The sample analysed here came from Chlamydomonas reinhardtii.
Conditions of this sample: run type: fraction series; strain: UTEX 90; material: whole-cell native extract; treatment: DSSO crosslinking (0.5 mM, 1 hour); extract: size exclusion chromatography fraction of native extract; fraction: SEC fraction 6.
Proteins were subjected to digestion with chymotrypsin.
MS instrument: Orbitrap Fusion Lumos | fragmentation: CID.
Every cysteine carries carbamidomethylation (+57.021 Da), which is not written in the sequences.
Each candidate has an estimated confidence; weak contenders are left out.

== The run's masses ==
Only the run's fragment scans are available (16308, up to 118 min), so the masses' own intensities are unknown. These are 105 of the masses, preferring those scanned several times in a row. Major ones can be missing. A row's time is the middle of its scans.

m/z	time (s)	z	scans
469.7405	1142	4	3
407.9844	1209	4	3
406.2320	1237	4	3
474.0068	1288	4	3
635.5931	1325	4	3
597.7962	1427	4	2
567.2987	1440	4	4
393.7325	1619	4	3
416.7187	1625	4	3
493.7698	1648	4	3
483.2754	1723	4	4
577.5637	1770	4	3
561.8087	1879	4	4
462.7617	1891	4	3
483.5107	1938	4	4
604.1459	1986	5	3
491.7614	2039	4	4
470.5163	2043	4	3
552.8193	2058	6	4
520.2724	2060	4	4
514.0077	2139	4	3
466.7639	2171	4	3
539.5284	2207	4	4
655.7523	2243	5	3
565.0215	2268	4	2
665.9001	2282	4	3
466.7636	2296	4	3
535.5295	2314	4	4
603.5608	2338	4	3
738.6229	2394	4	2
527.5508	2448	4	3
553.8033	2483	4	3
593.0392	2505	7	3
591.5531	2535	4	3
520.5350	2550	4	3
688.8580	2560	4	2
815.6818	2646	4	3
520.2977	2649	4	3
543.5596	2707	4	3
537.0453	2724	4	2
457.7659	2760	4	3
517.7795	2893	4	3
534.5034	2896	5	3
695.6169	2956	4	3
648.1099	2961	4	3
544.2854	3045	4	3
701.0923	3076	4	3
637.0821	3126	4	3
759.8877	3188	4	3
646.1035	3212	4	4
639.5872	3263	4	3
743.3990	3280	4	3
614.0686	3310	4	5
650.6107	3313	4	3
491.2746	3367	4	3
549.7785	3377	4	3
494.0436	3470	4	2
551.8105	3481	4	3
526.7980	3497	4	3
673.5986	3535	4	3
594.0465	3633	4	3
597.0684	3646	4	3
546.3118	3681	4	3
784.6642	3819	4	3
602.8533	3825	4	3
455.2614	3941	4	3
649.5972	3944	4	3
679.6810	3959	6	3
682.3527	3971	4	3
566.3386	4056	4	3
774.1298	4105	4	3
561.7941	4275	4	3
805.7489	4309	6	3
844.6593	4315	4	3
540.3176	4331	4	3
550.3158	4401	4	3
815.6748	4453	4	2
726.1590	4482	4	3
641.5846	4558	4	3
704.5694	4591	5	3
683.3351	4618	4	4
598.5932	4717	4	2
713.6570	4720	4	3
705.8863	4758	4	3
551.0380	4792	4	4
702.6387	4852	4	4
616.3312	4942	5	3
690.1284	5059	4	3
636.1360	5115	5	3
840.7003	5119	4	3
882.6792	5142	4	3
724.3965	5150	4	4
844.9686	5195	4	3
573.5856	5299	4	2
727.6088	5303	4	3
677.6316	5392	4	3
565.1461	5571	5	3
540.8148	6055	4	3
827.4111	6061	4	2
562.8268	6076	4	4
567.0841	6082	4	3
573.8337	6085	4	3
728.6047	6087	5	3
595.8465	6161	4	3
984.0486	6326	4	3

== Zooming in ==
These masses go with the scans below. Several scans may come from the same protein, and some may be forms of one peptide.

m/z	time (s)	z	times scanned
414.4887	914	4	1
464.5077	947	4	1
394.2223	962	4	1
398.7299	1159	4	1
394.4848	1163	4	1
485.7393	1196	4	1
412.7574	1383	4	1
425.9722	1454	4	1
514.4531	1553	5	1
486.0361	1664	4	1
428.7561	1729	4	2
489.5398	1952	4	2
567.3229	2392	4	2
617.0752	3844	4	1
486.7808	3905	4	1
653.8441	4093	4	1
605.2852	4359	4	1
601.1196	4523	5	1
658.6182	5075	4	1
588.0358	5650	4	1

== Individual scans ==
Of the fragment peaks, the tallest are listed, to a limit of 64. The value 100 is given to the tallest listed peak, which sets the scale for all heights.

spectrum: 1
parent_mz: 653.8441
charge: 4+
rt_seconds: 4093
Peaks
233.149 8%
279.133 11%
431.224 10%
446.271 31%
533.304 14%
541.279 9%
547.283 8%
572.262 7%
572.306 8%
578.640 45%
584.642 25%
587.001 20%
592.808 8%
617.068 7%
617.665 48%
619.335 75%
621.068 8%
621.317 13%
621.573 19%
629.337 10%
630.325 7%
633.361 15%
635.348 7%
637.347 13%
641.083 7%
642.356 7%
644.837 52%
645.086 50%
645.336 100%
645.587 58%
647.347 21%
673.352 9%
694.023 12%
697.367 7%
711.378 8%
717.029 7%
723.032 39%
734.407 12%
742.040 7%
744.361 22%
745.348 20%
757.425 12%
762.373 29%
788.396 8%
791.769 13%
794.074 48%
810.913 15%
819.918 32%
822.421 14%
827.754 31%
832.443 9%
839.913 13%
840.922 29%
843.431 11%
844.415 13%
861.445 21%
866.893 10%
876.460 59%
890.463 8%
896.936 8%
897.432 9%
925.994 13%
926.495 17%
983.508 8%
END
Proposed sequence: FSDKGM(ox)RLPVFVSGTIVDNSGRTL, 0.90
From: methionine synthase (CHLRE_06g250902v5, A0A2K3DLZ7)
Annotated peaks: b16²⁺ 876.46; b22³⁺ 794.07; b17³⁺ 617.67; b20³⁺ 723.03; b15²⁺ 819.92; y4 446.27; b23³⁺ 827.75; y7 762.37; b16³⁺ 584.64; y7-H2O 744.36; y6 647.35; y8 861.45; y7-NH3 745.35; b17²⁺ M+1 926.50; b15-H2O²⁺ 810.91; y5 533.30; b17²⁺ 925.99; y8-NH3 844.42; b19³⁺ 694.02; y8-H2O 843.43; y8²⁺ 431.22; y6-H2O 629.34; b18²⁺ 983.51; y2 233.15; b21³⁺ 742.04; b12²⁺ 697.37; y6-NH3 630.33

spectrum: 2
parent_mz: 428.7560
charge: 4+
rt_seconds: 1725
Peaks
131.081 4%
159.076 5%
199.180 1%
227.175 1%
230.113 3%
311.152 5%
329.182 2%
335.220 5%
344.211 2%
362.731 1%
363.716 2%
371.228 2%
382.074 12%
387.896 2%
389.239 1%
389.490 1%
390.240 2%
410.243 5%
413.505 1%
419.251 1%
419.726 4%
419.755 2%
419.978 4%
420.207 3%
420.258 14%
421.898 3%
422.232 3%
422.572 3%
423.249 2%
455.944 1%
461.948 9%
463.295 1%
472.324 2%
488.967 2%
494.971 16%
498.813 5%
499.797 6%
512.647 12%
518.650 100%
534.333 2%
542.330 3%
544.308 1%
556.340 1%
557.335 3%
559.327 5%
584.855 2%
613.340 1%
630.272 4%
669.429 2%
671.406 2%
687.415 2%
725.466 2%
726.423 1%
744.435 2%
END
Proposed sequence: SAAVSKTAAAPIERVKL, 0.99
From: ADP,ATP carrier protein (ABT, P27080)
Annotated peaks: y15³⁺ 518.65; y14³⁺ 494.97; y13³⁺ 461.95; y9²⁺ 498.81; b2 159.08; a2 131.08; y16³⁺ 542.33; b3 230.11; y11²⁺ 584.86; b4 329.18; y11³⁺ 390.24; y10²⁺ 534.33; y15⁴⁺ 389.24; y8²⁺ 463.30; y15⁴⁺ M+1 389.49; b6 544.31

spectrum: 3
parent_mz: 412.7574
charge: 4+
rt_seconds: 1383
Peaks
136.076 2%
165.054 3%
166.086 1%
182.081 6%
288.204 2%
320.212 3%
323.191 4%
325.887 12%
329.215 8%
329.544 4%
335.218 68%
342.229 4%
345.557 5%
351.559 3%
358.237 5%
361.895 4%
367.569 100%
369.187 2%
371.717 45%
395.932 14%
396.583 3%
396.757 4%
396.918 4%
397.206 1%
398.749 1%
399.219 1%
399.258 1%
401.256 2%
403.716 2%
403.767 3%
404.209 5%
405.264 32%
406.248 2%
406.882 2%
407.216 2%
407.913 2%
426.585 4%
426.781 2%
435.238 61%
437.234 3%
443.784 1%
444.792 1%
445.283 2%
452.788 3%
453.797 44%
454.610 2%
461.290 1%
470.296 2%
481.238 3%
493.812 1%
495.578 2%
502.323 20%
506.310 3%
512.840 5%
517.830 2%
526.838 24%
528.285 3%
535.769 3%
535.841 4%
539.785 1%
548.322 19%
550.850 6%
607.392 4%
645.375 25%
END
Proposed sequence: KPRKPVTVPPLM(ox)RL, 0.99
From: methionine synthase (CHLRE_06g250902v5, A0A2K3DLZ7)
Annotated peaks: b10³⁺ 367.57; b9³⁺ 335.22; y3 435.24; y6²⁺ 371.72; b8²⁺ 453.80; b11³⁺ 405.26; y5 645.38; b9²⁺ 502.32; y4 548.32; b10²⁺ 550.85; y5²⁺ 323.19; parent-CH4SO⁴⁺ 396.76; b13³⁺ 506.31; y2 288.20; b8-NH3²⁺ 445.28; b8-H2O²⁺ 444.79; b9-NH3²⁺ 493.81

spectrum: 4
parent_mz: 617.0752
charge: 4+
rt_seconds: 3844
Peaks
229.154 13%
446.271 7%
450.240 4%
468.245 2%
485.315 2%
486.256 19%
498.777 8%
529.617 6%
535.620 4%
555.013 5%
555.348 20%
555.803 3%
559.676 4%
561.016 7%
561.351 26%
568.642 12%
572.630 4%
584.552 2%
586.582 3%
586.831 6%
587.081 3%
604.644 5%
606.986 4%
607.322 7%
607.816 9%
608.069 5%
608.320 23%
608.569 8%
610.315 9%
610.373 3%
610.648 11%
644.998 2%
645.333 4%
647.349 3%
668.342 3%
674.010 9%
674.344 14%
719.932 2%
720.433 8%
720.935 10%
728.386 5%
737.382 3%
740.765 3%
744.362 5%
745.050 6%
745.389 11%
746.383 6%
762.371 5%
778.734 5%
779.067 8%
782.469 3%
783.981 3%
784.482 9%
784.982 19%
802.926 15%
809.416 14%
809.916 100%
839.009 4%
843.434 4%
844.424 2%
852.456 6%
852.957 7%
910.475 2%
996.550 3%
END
Relative to scan 1, this peptide measures about 147.08 Da lighter. Shared peaks include scan 1's y4, y6 and y7. Shifted by that mass, divided by the ion's charge: that scan's b15²⁺ to 746.38 (b14²⁺ here), b16²⁺ to 802.93 (b15²⁺ here), b16³⁺ to 535.62 (b15³⁺ here), b17²⁺ to 852.46 (b16²⁺ here), b17³⁺ to 568.64 (b16³⁺ here).
Proposed sequence: SDKGM(ox)RLPVFVSGTIVDNSGRTL, 0.90
From: methionine synthase (CHLRE_06g250902v5, A0A2K3DLZ7)
Annotated peaks: b15²⁺ 802.93; b19³⁺ M+1 674.34; b16³⁺ 568.64; b21³⁺ M+1 745.39; b19³⁺ 674.01; y12²⁺ 610.32; b22³⁺ M+1 779.07; b16²⁺ M+1 852.96; b17³⁺ M+1 607.32; y4 446.27; b14²⁺ 746.38; b21³⁺ 745.05; b16²⁺ 852.46; y7 762.37; b22³⁺ 778.73; y7-H2O 744.36; y8-H2O 843.43; b18³⁺ M+1 645.33; b17³⁺ 606.99; b15³⁺ 535.62; b14-H2O²⁺ 737.38; y6 647.35; b18³⁺ 645.00

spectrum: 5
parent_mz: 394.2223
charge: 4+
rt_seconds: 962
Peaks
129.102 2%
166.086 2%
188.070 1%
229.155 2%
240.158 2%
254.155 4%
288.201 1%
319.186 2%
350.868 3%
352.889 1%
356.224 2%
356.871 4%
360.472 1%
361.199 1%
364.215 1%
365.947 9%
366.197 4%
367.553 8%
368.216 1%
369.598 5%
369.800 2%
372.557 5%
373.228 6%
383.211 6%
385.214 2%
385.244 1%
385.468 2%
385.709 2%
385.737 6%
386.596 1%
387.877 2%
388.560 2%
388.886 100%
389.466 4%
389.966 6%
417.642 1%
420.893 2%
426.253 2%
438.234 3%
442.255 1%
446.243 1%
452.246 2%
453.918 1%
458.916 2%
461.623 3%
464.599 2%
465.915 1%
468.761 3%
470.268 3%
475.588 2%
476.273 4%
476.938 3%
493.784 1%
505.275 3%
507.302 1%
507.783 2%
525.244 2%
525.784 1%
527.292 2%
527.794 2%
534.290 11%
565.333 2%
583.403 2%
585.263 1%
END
Proposed sequence: AKHAVSEGTKAVTKF, 0.90
From: Histone H2B.3 (P54346) (or a close relative)
Annotated peaks: y10²⁺ 534.29; parent-NH3⁴⁺ 389.97; b5²⁺ 254.16; b10²⁺ 505.28; b14³⁺ 470.27; y1 166.09; y8²⁺ 426.25; y13³⁺ 458.92; y5 565.33; b3-H2O 319.19; b5 507.30

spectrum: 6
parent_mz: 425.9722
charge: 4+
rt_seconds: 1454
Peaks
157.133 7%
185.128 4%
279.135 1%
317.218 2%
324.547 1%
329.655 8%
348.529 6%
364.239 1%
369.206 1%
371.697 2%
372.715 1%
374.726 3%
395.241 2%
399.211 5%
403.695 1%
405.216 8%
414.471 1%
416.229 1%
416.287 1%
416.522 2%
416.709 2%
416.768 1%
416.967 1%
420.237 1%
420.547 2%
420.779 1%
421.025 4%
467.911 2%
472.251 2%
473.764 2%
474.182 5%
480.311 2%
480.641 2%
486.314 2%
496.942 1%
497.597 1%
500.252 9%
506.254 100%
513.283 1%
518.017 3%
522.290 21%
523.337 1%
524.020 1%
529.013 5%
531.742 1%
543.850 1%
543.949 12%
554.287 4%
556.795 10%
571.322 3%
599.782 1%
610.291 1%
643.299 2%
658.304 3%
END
Proposed sequence: ALDKDDPAKEDSVKGL, 0.99
From: Uncharacterized protein (CHLRE_05g243800v5, A8I5A0)
Annotated peaks: y14³⁺ 506.25; y10²⁺ 522.29; y15³⁺ 543.95; b6²⁺ 329.66; a2 157.13; y10³⁺ 348.53; int. DKDD 474.18; b2 185.13; b6 658.30; y9²⁺ 473.76; y3 317.22; y13³⁺ 467.91; b12²⁺ 643.30; y4 416.29; b11²⁺ 599.78; y10-H2O²⁺ 513.28

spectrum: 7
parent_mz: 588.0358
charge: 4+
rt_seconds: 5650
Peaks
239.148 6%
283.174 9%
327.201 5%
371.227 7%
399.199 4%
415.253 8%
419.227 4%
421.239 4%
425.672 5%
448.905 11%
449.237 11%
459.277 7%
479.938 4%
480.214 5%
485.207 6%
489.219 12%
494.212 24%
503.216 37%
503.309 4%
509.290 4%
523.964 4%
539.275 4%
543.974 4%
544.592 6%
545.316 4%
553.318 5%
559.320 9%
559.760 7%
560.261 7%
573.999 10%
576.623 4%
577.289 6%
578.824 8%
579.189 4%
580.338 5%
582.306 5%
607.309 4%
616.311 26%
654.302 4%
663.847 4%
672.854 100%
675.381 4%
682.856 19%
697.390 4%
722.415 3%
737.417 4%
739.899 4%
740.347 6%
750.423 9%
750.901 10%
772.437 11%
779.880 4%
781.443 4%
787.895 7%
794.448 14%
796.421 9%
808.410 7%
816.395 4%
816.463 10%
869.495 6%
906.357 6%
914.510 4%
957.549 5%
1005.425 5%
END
Proposed sequence: GFRDEEDGVLERVEEEAEKL, 0.90
From: Pre-mRNA-splicing factor ISY1 (CHLRE_10g427150v5, A8IC04)
Annotated peaks: y11²⁺ 672.85; b9²⁺ 503.22; y10²⁺ 616.31; b9-H2O²⁺ 494.21; y11³⁺ M+1 449.24; y11³⁺ 448.91; y13²⁺ 750.90; y14²⁺ 808.41; b10²⁺ M+1 560.26; y3-H2O 371.23; b10²⁺ 559.76; b8 906.36; b14³⁺ 544.59; b9 1005.43; y11-H2O²⁺ 663.85; y14³⁺ 539.28; b14²⁺ 816.40; b17³⁺ 654.30; y10-H2O²⁺ 607.31

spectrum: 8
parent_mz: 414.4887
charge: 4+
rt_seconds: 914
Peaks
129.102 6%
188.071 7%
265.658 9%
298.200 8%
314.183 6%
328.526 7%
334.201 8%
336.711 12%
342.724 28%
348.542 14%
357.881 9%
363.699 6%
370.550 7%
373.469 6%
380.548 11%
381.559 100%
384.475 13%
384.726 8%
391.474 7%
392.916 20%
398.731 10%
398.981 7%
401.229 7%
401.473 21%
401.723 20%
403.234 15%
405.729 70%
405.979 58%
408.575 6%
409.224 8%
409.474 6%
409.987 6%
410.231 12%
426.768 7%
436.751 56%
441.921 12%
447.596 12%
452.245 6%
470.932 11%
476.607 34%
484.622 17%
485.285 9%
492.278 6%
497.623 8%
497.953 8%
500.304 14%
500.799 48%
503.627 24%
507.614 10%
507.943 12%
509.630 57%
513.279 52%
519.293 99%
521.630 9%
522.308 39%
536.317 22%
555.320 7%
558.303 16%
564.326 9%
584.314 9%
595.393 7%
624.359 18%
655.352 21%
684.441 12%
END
Proposed sequence: VQREAAKAERLAKGQ, 0.99
From: Major facilitator superfamily (MFS) profile domain-containing protein (CHLRE_16g688850v5, A0A2K3CU49)
Annotated peaks: y11³⁺ 381.56; y14³⁺ 519.29; y8²⁺ 436.75; b4 513.28; y9²⁺ 500.80; y13³⁺ 476.61; b14³⁺ 503.63; y10²⁺ 536.32; b6 655.35; b13³⁺ 484.62; y4 403.23; y6²⁺ 336.71; b12³⁺ 441.92; parent-NH3⁴⁺ 410.23; b10³⁺ 380.55; b5 584.31; y10³⁺ 357.88; a4 485.29; y9³⁺ 334.20; y7²⁺ 401.23; parent-H2O⁴⁺ 409.99; y3-H2O 314.18

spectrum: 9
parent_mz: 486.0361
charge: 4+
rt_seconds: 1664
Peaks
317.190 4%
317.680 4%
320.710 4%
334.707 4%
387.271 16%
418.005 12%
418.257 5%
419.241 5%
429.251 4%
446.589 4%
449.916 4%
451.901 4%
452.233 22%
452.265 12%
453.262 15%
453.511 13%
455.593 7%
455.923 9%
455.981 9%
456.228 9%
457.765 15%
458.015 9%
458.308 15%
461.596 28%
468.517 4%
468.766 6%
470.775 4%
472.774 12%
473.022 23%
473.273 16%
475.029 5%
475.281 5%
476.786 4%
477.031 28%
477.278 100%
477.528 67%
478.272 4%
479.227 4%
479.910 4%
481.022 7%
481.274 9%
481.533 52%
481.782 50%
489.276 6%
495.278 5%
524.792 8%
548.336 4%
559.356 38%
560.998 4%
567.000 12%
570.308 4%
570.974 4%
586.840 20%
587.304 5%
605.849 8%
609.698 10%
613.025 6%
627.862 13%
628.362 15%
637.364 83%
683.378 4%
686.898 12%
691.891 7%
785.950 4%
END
Proposed sequence: NKKPTVTSREIQTAVRL, 0.99
From: Histone H2B.3 (P54346) (or a close relative)
Annotated peaks: y11²⁺ 637.36; parent-H2O⁴⁺ 481.53; parent-NH3⁴⁺ 481.78; y5 559.36; b12³⁺ 461.60; y10²⁺ 586.84; y3 387.27; y4 458.31; y11-H2O²⁺ 628.36; b11²⁺ 627.86; y12²⁺ 686.90; y15³⁺ 567.00; y16³⁺ 609.70; b12²⁺ 691.89; b13³⁺ 495.28; b6²⁺ 334.71; b12-NH3²⁺ 683.38; y14²⁺ 785.95

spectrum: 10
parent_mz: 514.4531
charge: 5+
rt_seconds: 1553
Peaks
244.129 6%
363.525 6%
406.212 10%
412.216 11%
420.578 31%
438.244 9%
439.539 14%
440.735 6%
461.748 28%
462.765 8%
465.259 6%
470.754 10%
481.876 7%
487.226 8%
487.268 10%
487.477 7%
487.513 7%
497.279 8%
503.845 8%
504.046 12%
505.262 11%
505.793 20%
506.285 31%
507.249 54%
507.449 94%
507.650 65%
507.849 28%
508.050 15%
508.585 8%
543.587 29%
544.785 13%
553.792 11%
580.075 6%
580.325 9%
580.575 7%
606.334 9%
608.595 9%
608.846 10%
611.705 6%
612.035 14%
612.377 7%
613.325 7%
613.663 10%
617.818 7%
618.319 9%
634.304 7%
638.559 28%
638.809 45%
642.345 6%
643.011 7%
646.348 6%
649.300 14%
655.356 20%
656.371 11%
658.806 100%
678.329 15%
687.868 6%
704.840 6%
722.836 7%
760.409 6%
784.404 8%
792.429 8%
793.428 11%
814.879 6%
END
Proposed sequence: QGIRPAPGYPSQPDHTEKRTM(ox)W, 0.60
From: methionine synthase (CHLRE_06g250902v5, A0A2K3DLZ7), if the peptide is right
Annotated peaks: y10²⁺ 658.81; y13³⁺ 543.59; b9-H2O²⁺ 461.75; y16³⁺ 649.30; y10³⁺ 439.54; b11-H2O²⁺ 553.79; b9²⁺ 470.75; b4-NH3 438.24; b6-NH3 606.33; b12-H2O²⁺ M+1 618.32; y11²⁺ 722.84; b12-H2O²⁺ 617.82; b8-NH3 760.41; y13²⁺ 814.88

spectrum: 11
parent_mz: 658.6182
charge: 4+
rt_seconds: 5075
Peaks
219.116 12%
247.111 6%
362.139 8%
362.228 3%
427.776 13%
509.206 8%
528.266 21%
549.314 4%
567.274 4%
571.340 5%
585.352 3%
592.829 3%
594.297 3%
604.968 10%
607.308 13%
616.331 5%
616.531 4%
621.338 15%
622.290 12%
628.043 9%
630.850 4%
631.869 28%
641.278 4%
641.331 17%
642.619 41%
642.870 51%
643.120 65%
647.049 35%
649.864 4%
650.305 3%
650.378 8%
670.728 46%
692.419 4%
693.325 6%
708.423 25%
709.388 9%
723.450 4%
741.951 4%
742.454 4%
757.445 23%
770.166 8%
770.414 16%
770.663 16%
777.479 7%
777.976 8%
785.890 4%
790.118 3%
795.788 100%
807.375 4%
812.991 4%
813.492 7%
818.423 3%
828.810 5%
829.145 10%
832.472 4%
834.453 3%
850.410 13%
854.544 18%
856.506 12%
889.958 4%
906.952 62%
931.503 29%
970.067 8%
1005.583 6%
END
Proposed sequence: M(ox)VDFLAGGLSAAVSKTAAAPIERVKL, 0.99
From: ADP,ATP carrier protein (ABT, P27080)
Annotated peaks: y24³⁺ 795.79; parent-CH4SO⁴⁺ M+2 643.12; parent-CH4SO⁴⁺ M+1 642.87; y21³⁺ 670.73; parent-CH4SO⁴⁺ 642.62; y20³⁺ 647.05; y22³⁺ 708.42; y23³⁺ 757.45; y7 854.54; y7²⁺ 427.78; b5 622.29; y17²⁺ 856.51; a2 219.12; y25³⁺ M+1 829.15; y19³⁺ 628.04; b4 509.21; y20²⁺ 970.07; b3 362.14; y15²⁺ M+1 777.98; y15²⁺ 777.48; b2 247.11; y21²⁺ 1005.58; b6 693.33; y25³⁺ 828.81; y17³⁺ 571.34; b8 807.38; int. PIERVK 723.45; y14²⁺ M+1 742.45; y14²⁺ 741.95; y16²⁺ 812.99; y13²⁺ 692.42; a5 594.30; b17²⁺ 818.42

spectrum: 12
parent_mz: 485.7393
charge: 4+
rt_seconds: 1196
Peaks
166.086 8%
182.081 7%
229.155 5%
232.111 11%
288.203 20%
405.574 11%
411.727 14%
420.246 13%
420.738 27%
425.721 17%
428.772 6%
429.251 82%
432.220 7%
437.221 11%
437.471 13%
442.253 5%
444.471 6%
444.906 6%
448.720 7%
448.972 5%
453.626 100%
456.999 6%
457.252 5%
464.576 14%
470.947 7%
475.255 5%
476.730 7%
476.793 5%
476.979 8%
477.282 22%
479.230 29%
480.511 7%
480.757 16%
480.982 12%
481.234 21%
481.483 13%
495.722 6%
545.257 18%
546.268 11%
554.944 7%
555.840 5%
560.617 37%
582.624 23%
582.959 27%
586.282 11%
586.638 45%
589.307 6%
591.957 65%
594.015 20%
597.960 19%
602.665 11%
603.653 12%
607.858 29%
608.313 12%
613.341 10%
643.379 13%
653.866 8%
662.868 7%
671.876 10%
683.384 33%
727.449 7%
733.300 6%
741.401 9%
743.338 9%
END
Proposed sequence: CVLRSPHVNSNSREHF isolated at M+1, 0.75
From: Small ribosomal subunit protein uS10 domain-containing protein (CHLRE_03g195650v5, A8IWQ1), if the peptide is right
Annotated peaks: b15³⁺ 591.96; y14³⁺ 560.62; parent-NH3⁴⁺ 481.23; y9²⁺ 545.26; b7²⁺ 425.72; parent-NH3⁴⁺ M+1 481.48; parent-H2O⁴⁺ 480.98; b14³⁺ 546.27; a2 232.11; y1 166.09; y8²⁺ 495.72; b8²⁺ 475.26

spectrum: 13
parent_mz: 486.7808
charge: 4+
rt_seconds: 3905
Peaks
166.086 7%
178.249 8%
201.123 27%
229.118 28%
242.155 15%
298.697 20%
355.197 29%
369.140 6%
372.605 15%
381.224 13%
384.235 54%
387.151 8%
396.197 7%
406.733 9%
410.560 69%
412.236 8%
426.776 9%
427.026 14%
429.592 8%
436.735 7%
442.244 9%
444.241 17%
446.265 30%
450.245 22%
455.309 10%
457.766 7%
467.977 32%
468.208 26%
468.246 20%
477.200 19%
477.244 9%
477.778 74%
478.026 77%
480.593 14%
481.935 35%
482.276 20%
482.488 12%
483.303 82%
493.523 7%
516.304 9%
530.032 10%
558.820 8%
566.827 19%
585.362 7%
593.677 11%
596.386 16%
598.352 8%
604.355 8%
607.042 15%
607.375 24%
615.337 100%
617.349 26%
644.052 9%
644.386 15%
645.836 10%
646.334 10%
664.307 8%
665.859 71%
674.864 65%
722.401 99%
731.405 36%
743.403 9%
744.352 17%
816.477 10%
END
Proposed sequence: RNLVIDTTKLPNGRSIF, 0.90
From: Uncharacterized protein (CHLRE_12g554350v5, A0A2K3D5W8)
Annotated peaks: y13-H2O²⁺ 722.40; b4 483.30; y12-H2O²⁺ 665.86; y12²⁺ 674.86; b3 384.24; y13²⁺ 731.41; y11²⁺ 617.35; y12³⁺ 450.25; b5²⁺ 298.70; parent-H2O⁴⁺ 482.28; y10²⁺ 566.83; b5 596.39; b4²⁺ 242.16; b16³⁺ 593.68; a4 455.31; y9²⁺ 516.30; b7²⁺ 406.73; y1 166.09

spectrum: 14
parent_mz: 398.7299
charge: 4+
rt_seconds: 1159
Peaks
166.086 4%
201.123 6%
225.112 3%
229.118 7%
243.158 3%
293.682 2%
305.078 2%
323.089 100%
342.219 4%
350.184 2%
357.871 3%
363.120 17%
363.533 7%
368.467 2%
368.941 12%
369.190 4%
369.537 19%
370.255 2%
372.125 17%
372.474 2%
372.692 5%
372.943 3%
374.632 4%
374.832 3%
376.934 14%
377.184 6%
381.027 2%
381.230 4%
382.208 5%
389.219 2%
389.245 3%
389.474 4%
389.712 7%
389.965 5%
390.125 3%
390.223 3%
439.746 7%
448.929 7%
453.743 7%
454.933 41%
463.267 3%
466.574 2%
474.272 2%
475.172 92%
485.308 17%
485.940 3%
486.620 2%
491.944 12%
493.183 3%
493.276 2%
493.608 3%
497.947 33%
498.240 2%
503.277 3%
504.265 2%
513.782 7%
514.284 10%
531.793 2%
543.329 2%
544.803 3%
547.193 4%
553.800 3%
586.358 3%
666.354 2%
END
Proposed sequence: VESVRPTHVTPQKL isolated at M+1, 0.90
From: Ubiquinol oxidase (AOX1, O65000)
Annotated peaks: y12³⁺ 454.93; y13³⁺ 497.95; b10³⁺ 369.54; y4 485.31; b8²⁺ 453.74; b2 229.12; a2 201.12; y5 586.36; y4²⁺ 243.16; b10²⁺ 553.80; b9²⁺ 503.28; y5²⁺ 293.68; b12²⁺ 666.35

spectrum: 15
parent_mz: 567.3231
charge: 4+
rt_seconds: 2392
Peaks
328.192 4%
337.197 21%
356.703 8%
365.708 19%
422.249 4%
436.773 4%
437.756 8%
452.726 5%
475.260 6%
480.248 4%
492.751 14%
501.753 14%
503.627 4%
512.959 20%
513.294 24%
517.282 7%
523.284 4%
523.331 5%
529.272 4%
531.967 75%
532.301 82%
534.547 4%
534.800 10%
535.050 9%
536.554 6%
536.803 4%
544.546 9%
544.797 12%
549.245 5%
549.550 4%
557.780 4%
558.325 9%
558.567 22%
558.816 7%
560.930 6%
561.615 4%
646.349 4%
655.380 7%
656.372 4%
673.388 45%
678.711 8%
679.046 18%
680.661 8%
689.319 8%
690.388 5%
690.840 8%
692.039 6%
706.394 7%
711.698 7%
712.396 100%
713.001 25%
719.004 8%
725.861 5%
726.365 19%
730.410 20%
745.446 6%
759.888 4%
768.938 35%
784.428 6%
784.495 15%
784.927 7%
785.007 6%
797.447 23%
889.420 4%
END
Proposed sequence: LAKNPGSGPRFVAGAIGPTNKTL, 0.60
From: methionine synthase (CHLRE_06g250902v5, A0A2K3DLZ7), if the peptide is right
Annotated peaks: b15²⁺ 712.40; b17³⁺ M+1 532.30; b17³⁺ 531.97; y6 673.39; b16²⁺ 768.94; b16³⁺ M+1 513.29; b17²⁺ 797.45; y6²⁺ 337.20; y7 730.41; b16³⁺ 512.96; y7²⁺ 365.71; b21³⁺ M+1 679.05; y5-H2O 558.33; b21³⁺ 678.71; y7-H2O²⁺ 356.70; y6-H2O 655.38; b15³⁺ 475.26; y8²⁺ 422.25; y6-H2O²⁺ 328.19

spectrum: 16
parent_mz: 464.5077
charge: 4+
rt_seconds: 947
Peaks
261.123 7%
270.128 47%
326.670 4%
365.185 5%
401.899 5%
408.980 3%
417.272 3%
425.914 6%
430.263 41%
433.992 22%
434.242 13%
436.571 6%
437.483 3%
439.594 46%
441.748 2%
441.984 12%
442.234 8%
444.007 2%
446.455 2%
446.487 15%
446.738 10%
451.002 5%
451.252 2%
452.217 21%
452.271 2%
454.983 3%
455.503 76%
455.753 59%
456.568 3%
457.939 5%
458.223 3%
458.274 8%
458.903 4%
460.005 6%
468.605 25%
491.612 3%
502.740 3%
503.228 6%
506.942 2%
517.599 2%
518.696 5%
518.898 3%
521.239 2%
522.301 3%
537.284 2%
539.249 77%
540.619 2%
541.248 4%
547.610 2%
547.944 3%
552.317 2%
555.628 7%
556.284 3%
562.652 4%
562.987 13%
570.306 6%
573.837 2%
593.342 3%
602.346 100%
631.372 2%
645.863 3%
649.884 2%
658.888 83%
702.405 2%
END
Proposed sequence: KVLKQVHPDTGISSKAM(ox), 0.90
From: Histone H2B.3 (P54346) (or a close relative)
Annotated peaks: b11²⁺ 602.35; b12²⁺ 658.89; y5 539.25; y5²⁺ 270.13; b12³⁺ 439.59; b13³⁺ 468.61; y4 452.22; y5-H2O²⁺ 261.12; y10-NH3²⁺ 503.23; parent-H2O⁴⁺ 460.01; b11³⁺ 401.90; y3 365.19; y6²⁺ 326.67; b11-H2O²⁺ 593.34; y10-H2O²⁺ 502.74; b7²⁺ 417.27; b12-H2O²⁺ 649.88; y5-H2O 521.24; b10²⁺ 573.84; b13²⁺ 702.41

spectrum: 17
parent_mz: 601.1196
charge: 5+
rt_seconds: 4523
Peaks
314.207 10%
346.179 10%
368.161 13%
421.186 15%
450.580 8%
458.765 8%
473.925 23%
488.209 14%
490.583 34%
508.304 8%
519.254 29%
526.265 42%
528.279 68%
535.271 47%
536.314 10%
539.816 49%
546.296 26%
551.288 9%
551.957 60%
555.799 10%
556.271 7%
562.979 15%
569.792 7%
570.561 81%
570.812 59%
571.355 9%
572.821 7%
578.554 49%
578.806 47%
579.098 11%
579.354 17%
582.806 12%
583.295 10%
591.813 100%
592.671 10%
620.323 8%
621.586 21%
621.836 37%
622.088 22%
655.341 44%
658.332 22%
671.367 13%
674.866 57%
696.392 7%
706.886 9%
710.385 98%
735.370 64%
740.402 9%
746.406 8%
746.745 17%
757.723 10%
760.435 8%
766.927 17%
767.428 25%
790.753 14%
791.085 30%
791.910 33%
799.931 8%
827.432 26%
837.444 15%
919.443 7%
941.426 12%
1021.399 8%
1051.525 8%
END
Proposed sequence: SNAIRESVKSENPGIAFGEVGKVIGEKW, 0.90
From: Uncharacterized protein (CHLRE_06g261450v5, A8HXE1)
Annotated peaks: y13²⁺ 710.39; b15³⁺ 528.28; b14²⁺ 735.37; b16³⁺ 551.96; y12²⁺ 674.87; b14³⁺ 490.58; b15²⁺ 791.91; b23³⁺ M+1 791.09; y4 519.25; b16²⁺ 827.43; y14²⁺ M+1 767.43; y13³⁺ 473.93; b12²⁺ 658.33; y14²⁺ 766.93; y16³⁺ 562.98; b23³⁺ 790.75; b22³⁺ 757.72; y9²⁺ 508.30; y8²⁺ 458.77; y10²⁺ 572.82

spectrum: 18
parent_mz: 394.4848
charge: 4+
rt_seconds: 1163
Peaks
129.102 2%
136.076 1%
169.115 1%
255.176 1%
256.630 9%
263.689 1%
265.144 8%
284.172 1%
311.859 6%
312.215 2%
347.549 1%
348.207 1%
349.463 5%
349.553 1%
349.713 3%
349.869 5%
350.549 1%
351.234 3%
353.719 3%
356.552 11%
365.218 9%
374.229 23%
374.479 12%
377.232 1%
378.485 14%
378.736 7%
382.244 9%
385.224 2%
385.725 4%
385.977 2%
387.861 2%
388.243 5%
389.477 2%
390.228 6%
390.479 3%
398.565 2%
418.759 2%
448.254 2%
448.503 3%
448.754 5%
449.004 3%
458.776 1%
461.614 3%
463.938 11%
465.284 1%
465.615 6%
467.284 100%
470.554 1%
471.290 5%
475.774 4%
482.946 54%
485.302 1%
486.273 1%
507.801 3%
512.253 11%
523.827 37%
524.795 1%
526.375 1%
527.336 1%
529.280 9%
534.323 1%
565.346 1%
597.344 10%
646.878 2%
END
Proposed sequence: KGPVM(ox)LPTKRRIY, 0.99
From: Small ribosomal subunit protein uS10 domain-containing protein (CHLRE_03g195650v5, A8IWQ1)
Annotated peaks: y7²⁺ 467.28; y12³⁺ 482.95; y8²⁺ 523.83; parent-CH4SO⁴⁺ 378.49; b5-NH3 512.25; y11³⁺ 463.94; y9²⁺ 597.34; b4 382.24; b5 529.28; b4-NH3 365.22; b5-NH3²⁺ 256.63; b5²⁺ 265.14; parent-CH4SO⁴⁺ M+1 378.74; parent-NH3⁴⁺ 390.23; y7³⁺ 311.86; b9-H2O²⁺ 475.77; parent-NH3⁴⁺ M+1 390.48; y10²⁺ 646.88; y9³⁺ 398.57; y6²⁺ 418.76; b12³⁺ 465.28; y11⁴⁺ 348.21; imm(Y) 136.08; y9-CH4SO²⁺ 565.35; y7-NH3²⁺ 458.78; y8³⁺ 349.55

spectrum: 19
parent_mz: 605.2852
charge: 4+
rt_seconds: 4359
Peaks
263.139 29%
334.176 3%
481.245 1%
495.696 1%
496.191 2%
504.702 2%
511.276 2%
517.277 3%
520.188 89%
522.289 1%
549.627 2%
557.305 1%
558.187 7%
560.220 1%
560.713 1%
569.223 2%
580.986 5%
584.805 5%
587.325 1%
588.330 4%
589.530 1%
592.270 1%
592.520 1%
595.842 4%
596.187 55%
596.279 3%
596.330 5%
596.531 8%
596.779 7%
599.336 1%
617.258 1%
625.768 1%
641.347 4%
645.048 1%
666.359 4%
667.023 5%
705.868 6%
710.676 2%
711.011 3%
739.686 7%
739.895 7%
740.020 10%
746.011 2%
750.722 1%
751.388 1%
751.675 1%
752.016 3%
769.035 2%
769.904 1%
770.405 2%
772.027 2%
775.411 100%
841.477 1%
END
Proposed sequence: NSSFHCFQEIVKNEGM(ox)KSLF, 0.90
From: ADP,ATP carrier protein (ABT, P27080)
Annotated peaks: y18³⁺ M+1 740.02; y18³⁺ 739.69; y12²⁺ 705.87; y10²⁺ 584.81; y11²⁺ 641.35; y17³⁺ M+1 711.01; b9²⁺ 569.22; b8-NH3²⁺ 496.19; y17³⁺ 710.68; y13²⁺ M+1 770.41; b8²⁺ 504.70; y13²⁺ 769.90; b9-NH3²⁺ 560.71; b9-H2O²⁺ 560.22; b8-H2O²⁺ 495.70; b10²⁺ 625.77; b10-NH3²⁺ 617.26

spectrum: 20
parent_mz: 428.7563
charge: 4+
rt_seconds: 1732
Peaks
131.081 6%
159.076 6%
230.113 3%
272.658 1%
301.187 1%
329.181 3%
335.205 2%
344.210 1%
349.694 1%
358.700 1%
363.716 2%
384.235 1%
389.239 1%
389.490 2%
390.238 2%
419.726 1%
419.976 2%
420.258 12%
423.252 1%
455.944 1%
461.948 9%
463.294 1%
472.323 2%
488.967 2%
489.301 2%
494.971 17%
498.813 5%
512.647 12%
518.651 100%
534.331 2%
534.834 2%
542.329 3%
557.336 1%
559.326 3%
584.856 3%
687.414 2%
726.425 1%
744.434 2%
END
The same precursor as scan 2 and at about the same time. The peaks in common include that scan's y10²⁺, y11²⁺, y11³⁺, y13³⁺, y14³⁺, y15³⁺, y15⁴⁺ and y16³⁺.
Proposed sequence: SAAVSKTAAAPIERVKL, 0.99
From: ADP,ATP carrier protein (ABT, P27080)
Annotated peaks: y15³⁺ 518.65; y14³⁺ 494.97; y13³⁺ 461.95; a2 131.08; b2 159.08; y9²⁺ 498.81; y16³⁺ 542.33; b3 230.11; y11²⁺ 584.86; b4 329.18; y11³⁺ 390.24; y10²⁺ M+1 534.83; y15⁴⁺ M+1 389.49; y10²⁺ 534.33; b8-H2O²⁺ 349.69; y8²⁺ 463.29; a4 301.19; b8²⁺ 358.70; b6²⁺ 272.66; y15⁴⁺ 389.24

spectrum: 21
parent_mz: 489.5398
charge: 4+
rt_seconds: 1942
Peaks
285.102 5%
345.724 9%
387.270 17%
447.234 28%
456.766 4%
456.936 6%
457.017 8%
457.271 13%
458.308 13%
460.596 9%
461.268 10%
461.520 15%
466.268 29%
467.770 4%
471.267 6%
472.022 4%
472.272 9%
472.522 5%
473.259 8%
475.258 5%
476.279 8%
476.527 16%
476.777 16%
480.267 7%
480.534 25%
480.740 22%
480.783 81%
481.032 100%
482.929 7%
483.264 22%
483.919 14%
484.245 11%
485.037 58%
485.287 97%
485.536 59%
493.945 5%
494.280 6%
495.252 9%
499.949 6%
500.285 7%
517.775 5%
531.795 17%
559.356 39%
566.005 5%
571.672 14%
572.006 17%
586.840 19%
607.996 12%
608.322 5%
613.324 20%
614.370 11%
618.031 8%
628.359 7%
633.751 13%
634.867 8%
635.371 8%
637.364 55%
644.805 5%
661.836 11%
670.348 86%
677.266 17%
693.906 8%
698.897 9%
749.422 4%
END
Proposed sequence: NKKPTLTSREIQTAVRL, 0.99
From: a variant or close relative of Histone H2B.3 (P54346)
Annotated peaks: parent-NH3⁴⁺ 485.29; parent-NH3⁴⁺ M+1 485.54; parent-H2O⁴⁺ 485.04; y11²⁺ 637.36; y5 559.36; b12³⁺ 466.27; y10²⁺ 586.84; y3 387.27; y15³⁺ M+1 572.01; y15³⁺ 571.67; y4 458.31; y16³⁺ 614.37; b12²⁺ 698.90; y12²⁺ 693.91; b11²⁺ M+1 635.37; b11²⁺ 634.87; b13³⁺ M+1 500.29; y11-H2O²⁺ 628.36; b13³⁺ 499.95; b13²⁺ 749.42

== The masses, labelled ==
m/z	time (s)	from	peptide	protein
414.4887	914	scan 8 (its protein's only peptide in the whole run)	VQREAAKAERLAKGQ	Major facilitator superfamily (MFS) profile domain-containing protein (A0A2K3CU49) (rests on one peptide)
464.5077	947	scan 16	KVLKQVHPDTGISSKAM(ox)	Histone H2B.3 (P54346) (or a close relative)
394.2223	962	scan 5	AKHAVSEGTKAVTKF	Histone H2B.3 (P54346) (or a close relative)
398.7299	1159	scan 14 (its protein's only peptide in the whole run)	VESVRPTHVTPQKL isolated at M+1	AOX1 (rests on one peptide)
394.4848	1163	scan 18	KGPVM(ox)LPTKRRIY	Small ribosomal subunit protein uS10 domain-containing protein (A8IWQ1)
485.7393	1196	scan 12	CVLRSPHVNSNSREHF isolated at M+1 (uncertain)	Small ribosomal subunit protein uS10 domain-containing protein (A8IWQ1), if the peptide is right
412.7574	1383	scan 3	KPRKPVTVPPLM(ox)RL	methionine synthase (A0A2K3DLZ7)
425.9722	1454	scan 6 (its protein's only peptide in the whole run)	ALDKDDPAKEDSVKGL	Uncharacterized protein (A8I5A0) (rests on one peptide)
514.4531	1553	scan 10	QGIRPAPGYPSQPDHTEKRTM(ox)W (uncertain)	methionine synthase (A0A2K3DLZ7), if the peptide is right
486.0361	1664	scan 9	NKKPTVTSREIQTAVRL	Histone H2B.3 (P54346) (or a close relative)
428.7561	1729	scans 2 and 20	SAAVSKTAAAPIERVKL	ABT
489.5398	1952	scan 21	NKKPTLTSREIQTAVRL	a variant or close relative of Histone H2B.3 (P54346)
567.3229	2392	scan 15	LAKNPGSGPRFVAGAIGPTNKTL (uncertain)	methionine synthase (A0A2K3DLZ7), if the peptide is right
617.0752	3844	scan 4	SDKGM(ox)RLPVFVSGTIVDNSGRTL	methionine synthase (A0A2K3DLZ7)
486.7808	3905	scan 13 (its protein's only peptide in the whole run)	RNLVIDTTKLPNGRSIF	Uncharacterized protein (A0A2K3D5W8) (rests on one peptide)
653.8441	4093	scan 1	FSDKGM(ox)RLPVFVSGTIVDNSGRTL	methionine synthase (A0A2K3DLZ7)
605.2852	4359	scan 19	NSSFHCFQEIVKNEGM(ox)KSLF	ABT
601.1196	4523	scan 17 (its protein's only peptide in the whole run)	SNAIRESVKSENPGIAFGEVGKVIGEKW	Uncharacterized protein (A8HXE1) (rests on one peptide)
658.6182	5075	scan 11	M(ox)VDFLAGGLSAAVSKTAAAPIERVKL	ABT
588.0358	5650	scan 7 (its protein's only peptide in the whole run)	GFRDEEDGVLERVEEEAEKL	Pre-mRNA-splicing factor ISY1 (A8IC04) (rests on one peptide)

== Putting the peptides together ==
- Scans 1, 3 and 4: 3 peptides of methionine synthase (CHLRE_06g250902v5, A0A2K3DLZ7). These scans cover residues 271-294 and 400-413 of its 2453 residues. Scans 10 and 15 may belong here too.
- Scans 2, 11, 19 and 20: 3 peptides of ADP,ATP carrier protein (ABT, P27080). These scans cover residues 9-34 and 252-271 of its 308 residues.
- Scans 5, 9, 16 and 21: 4 peptides of Histone H2B.3 (P54346) or of its close relatives.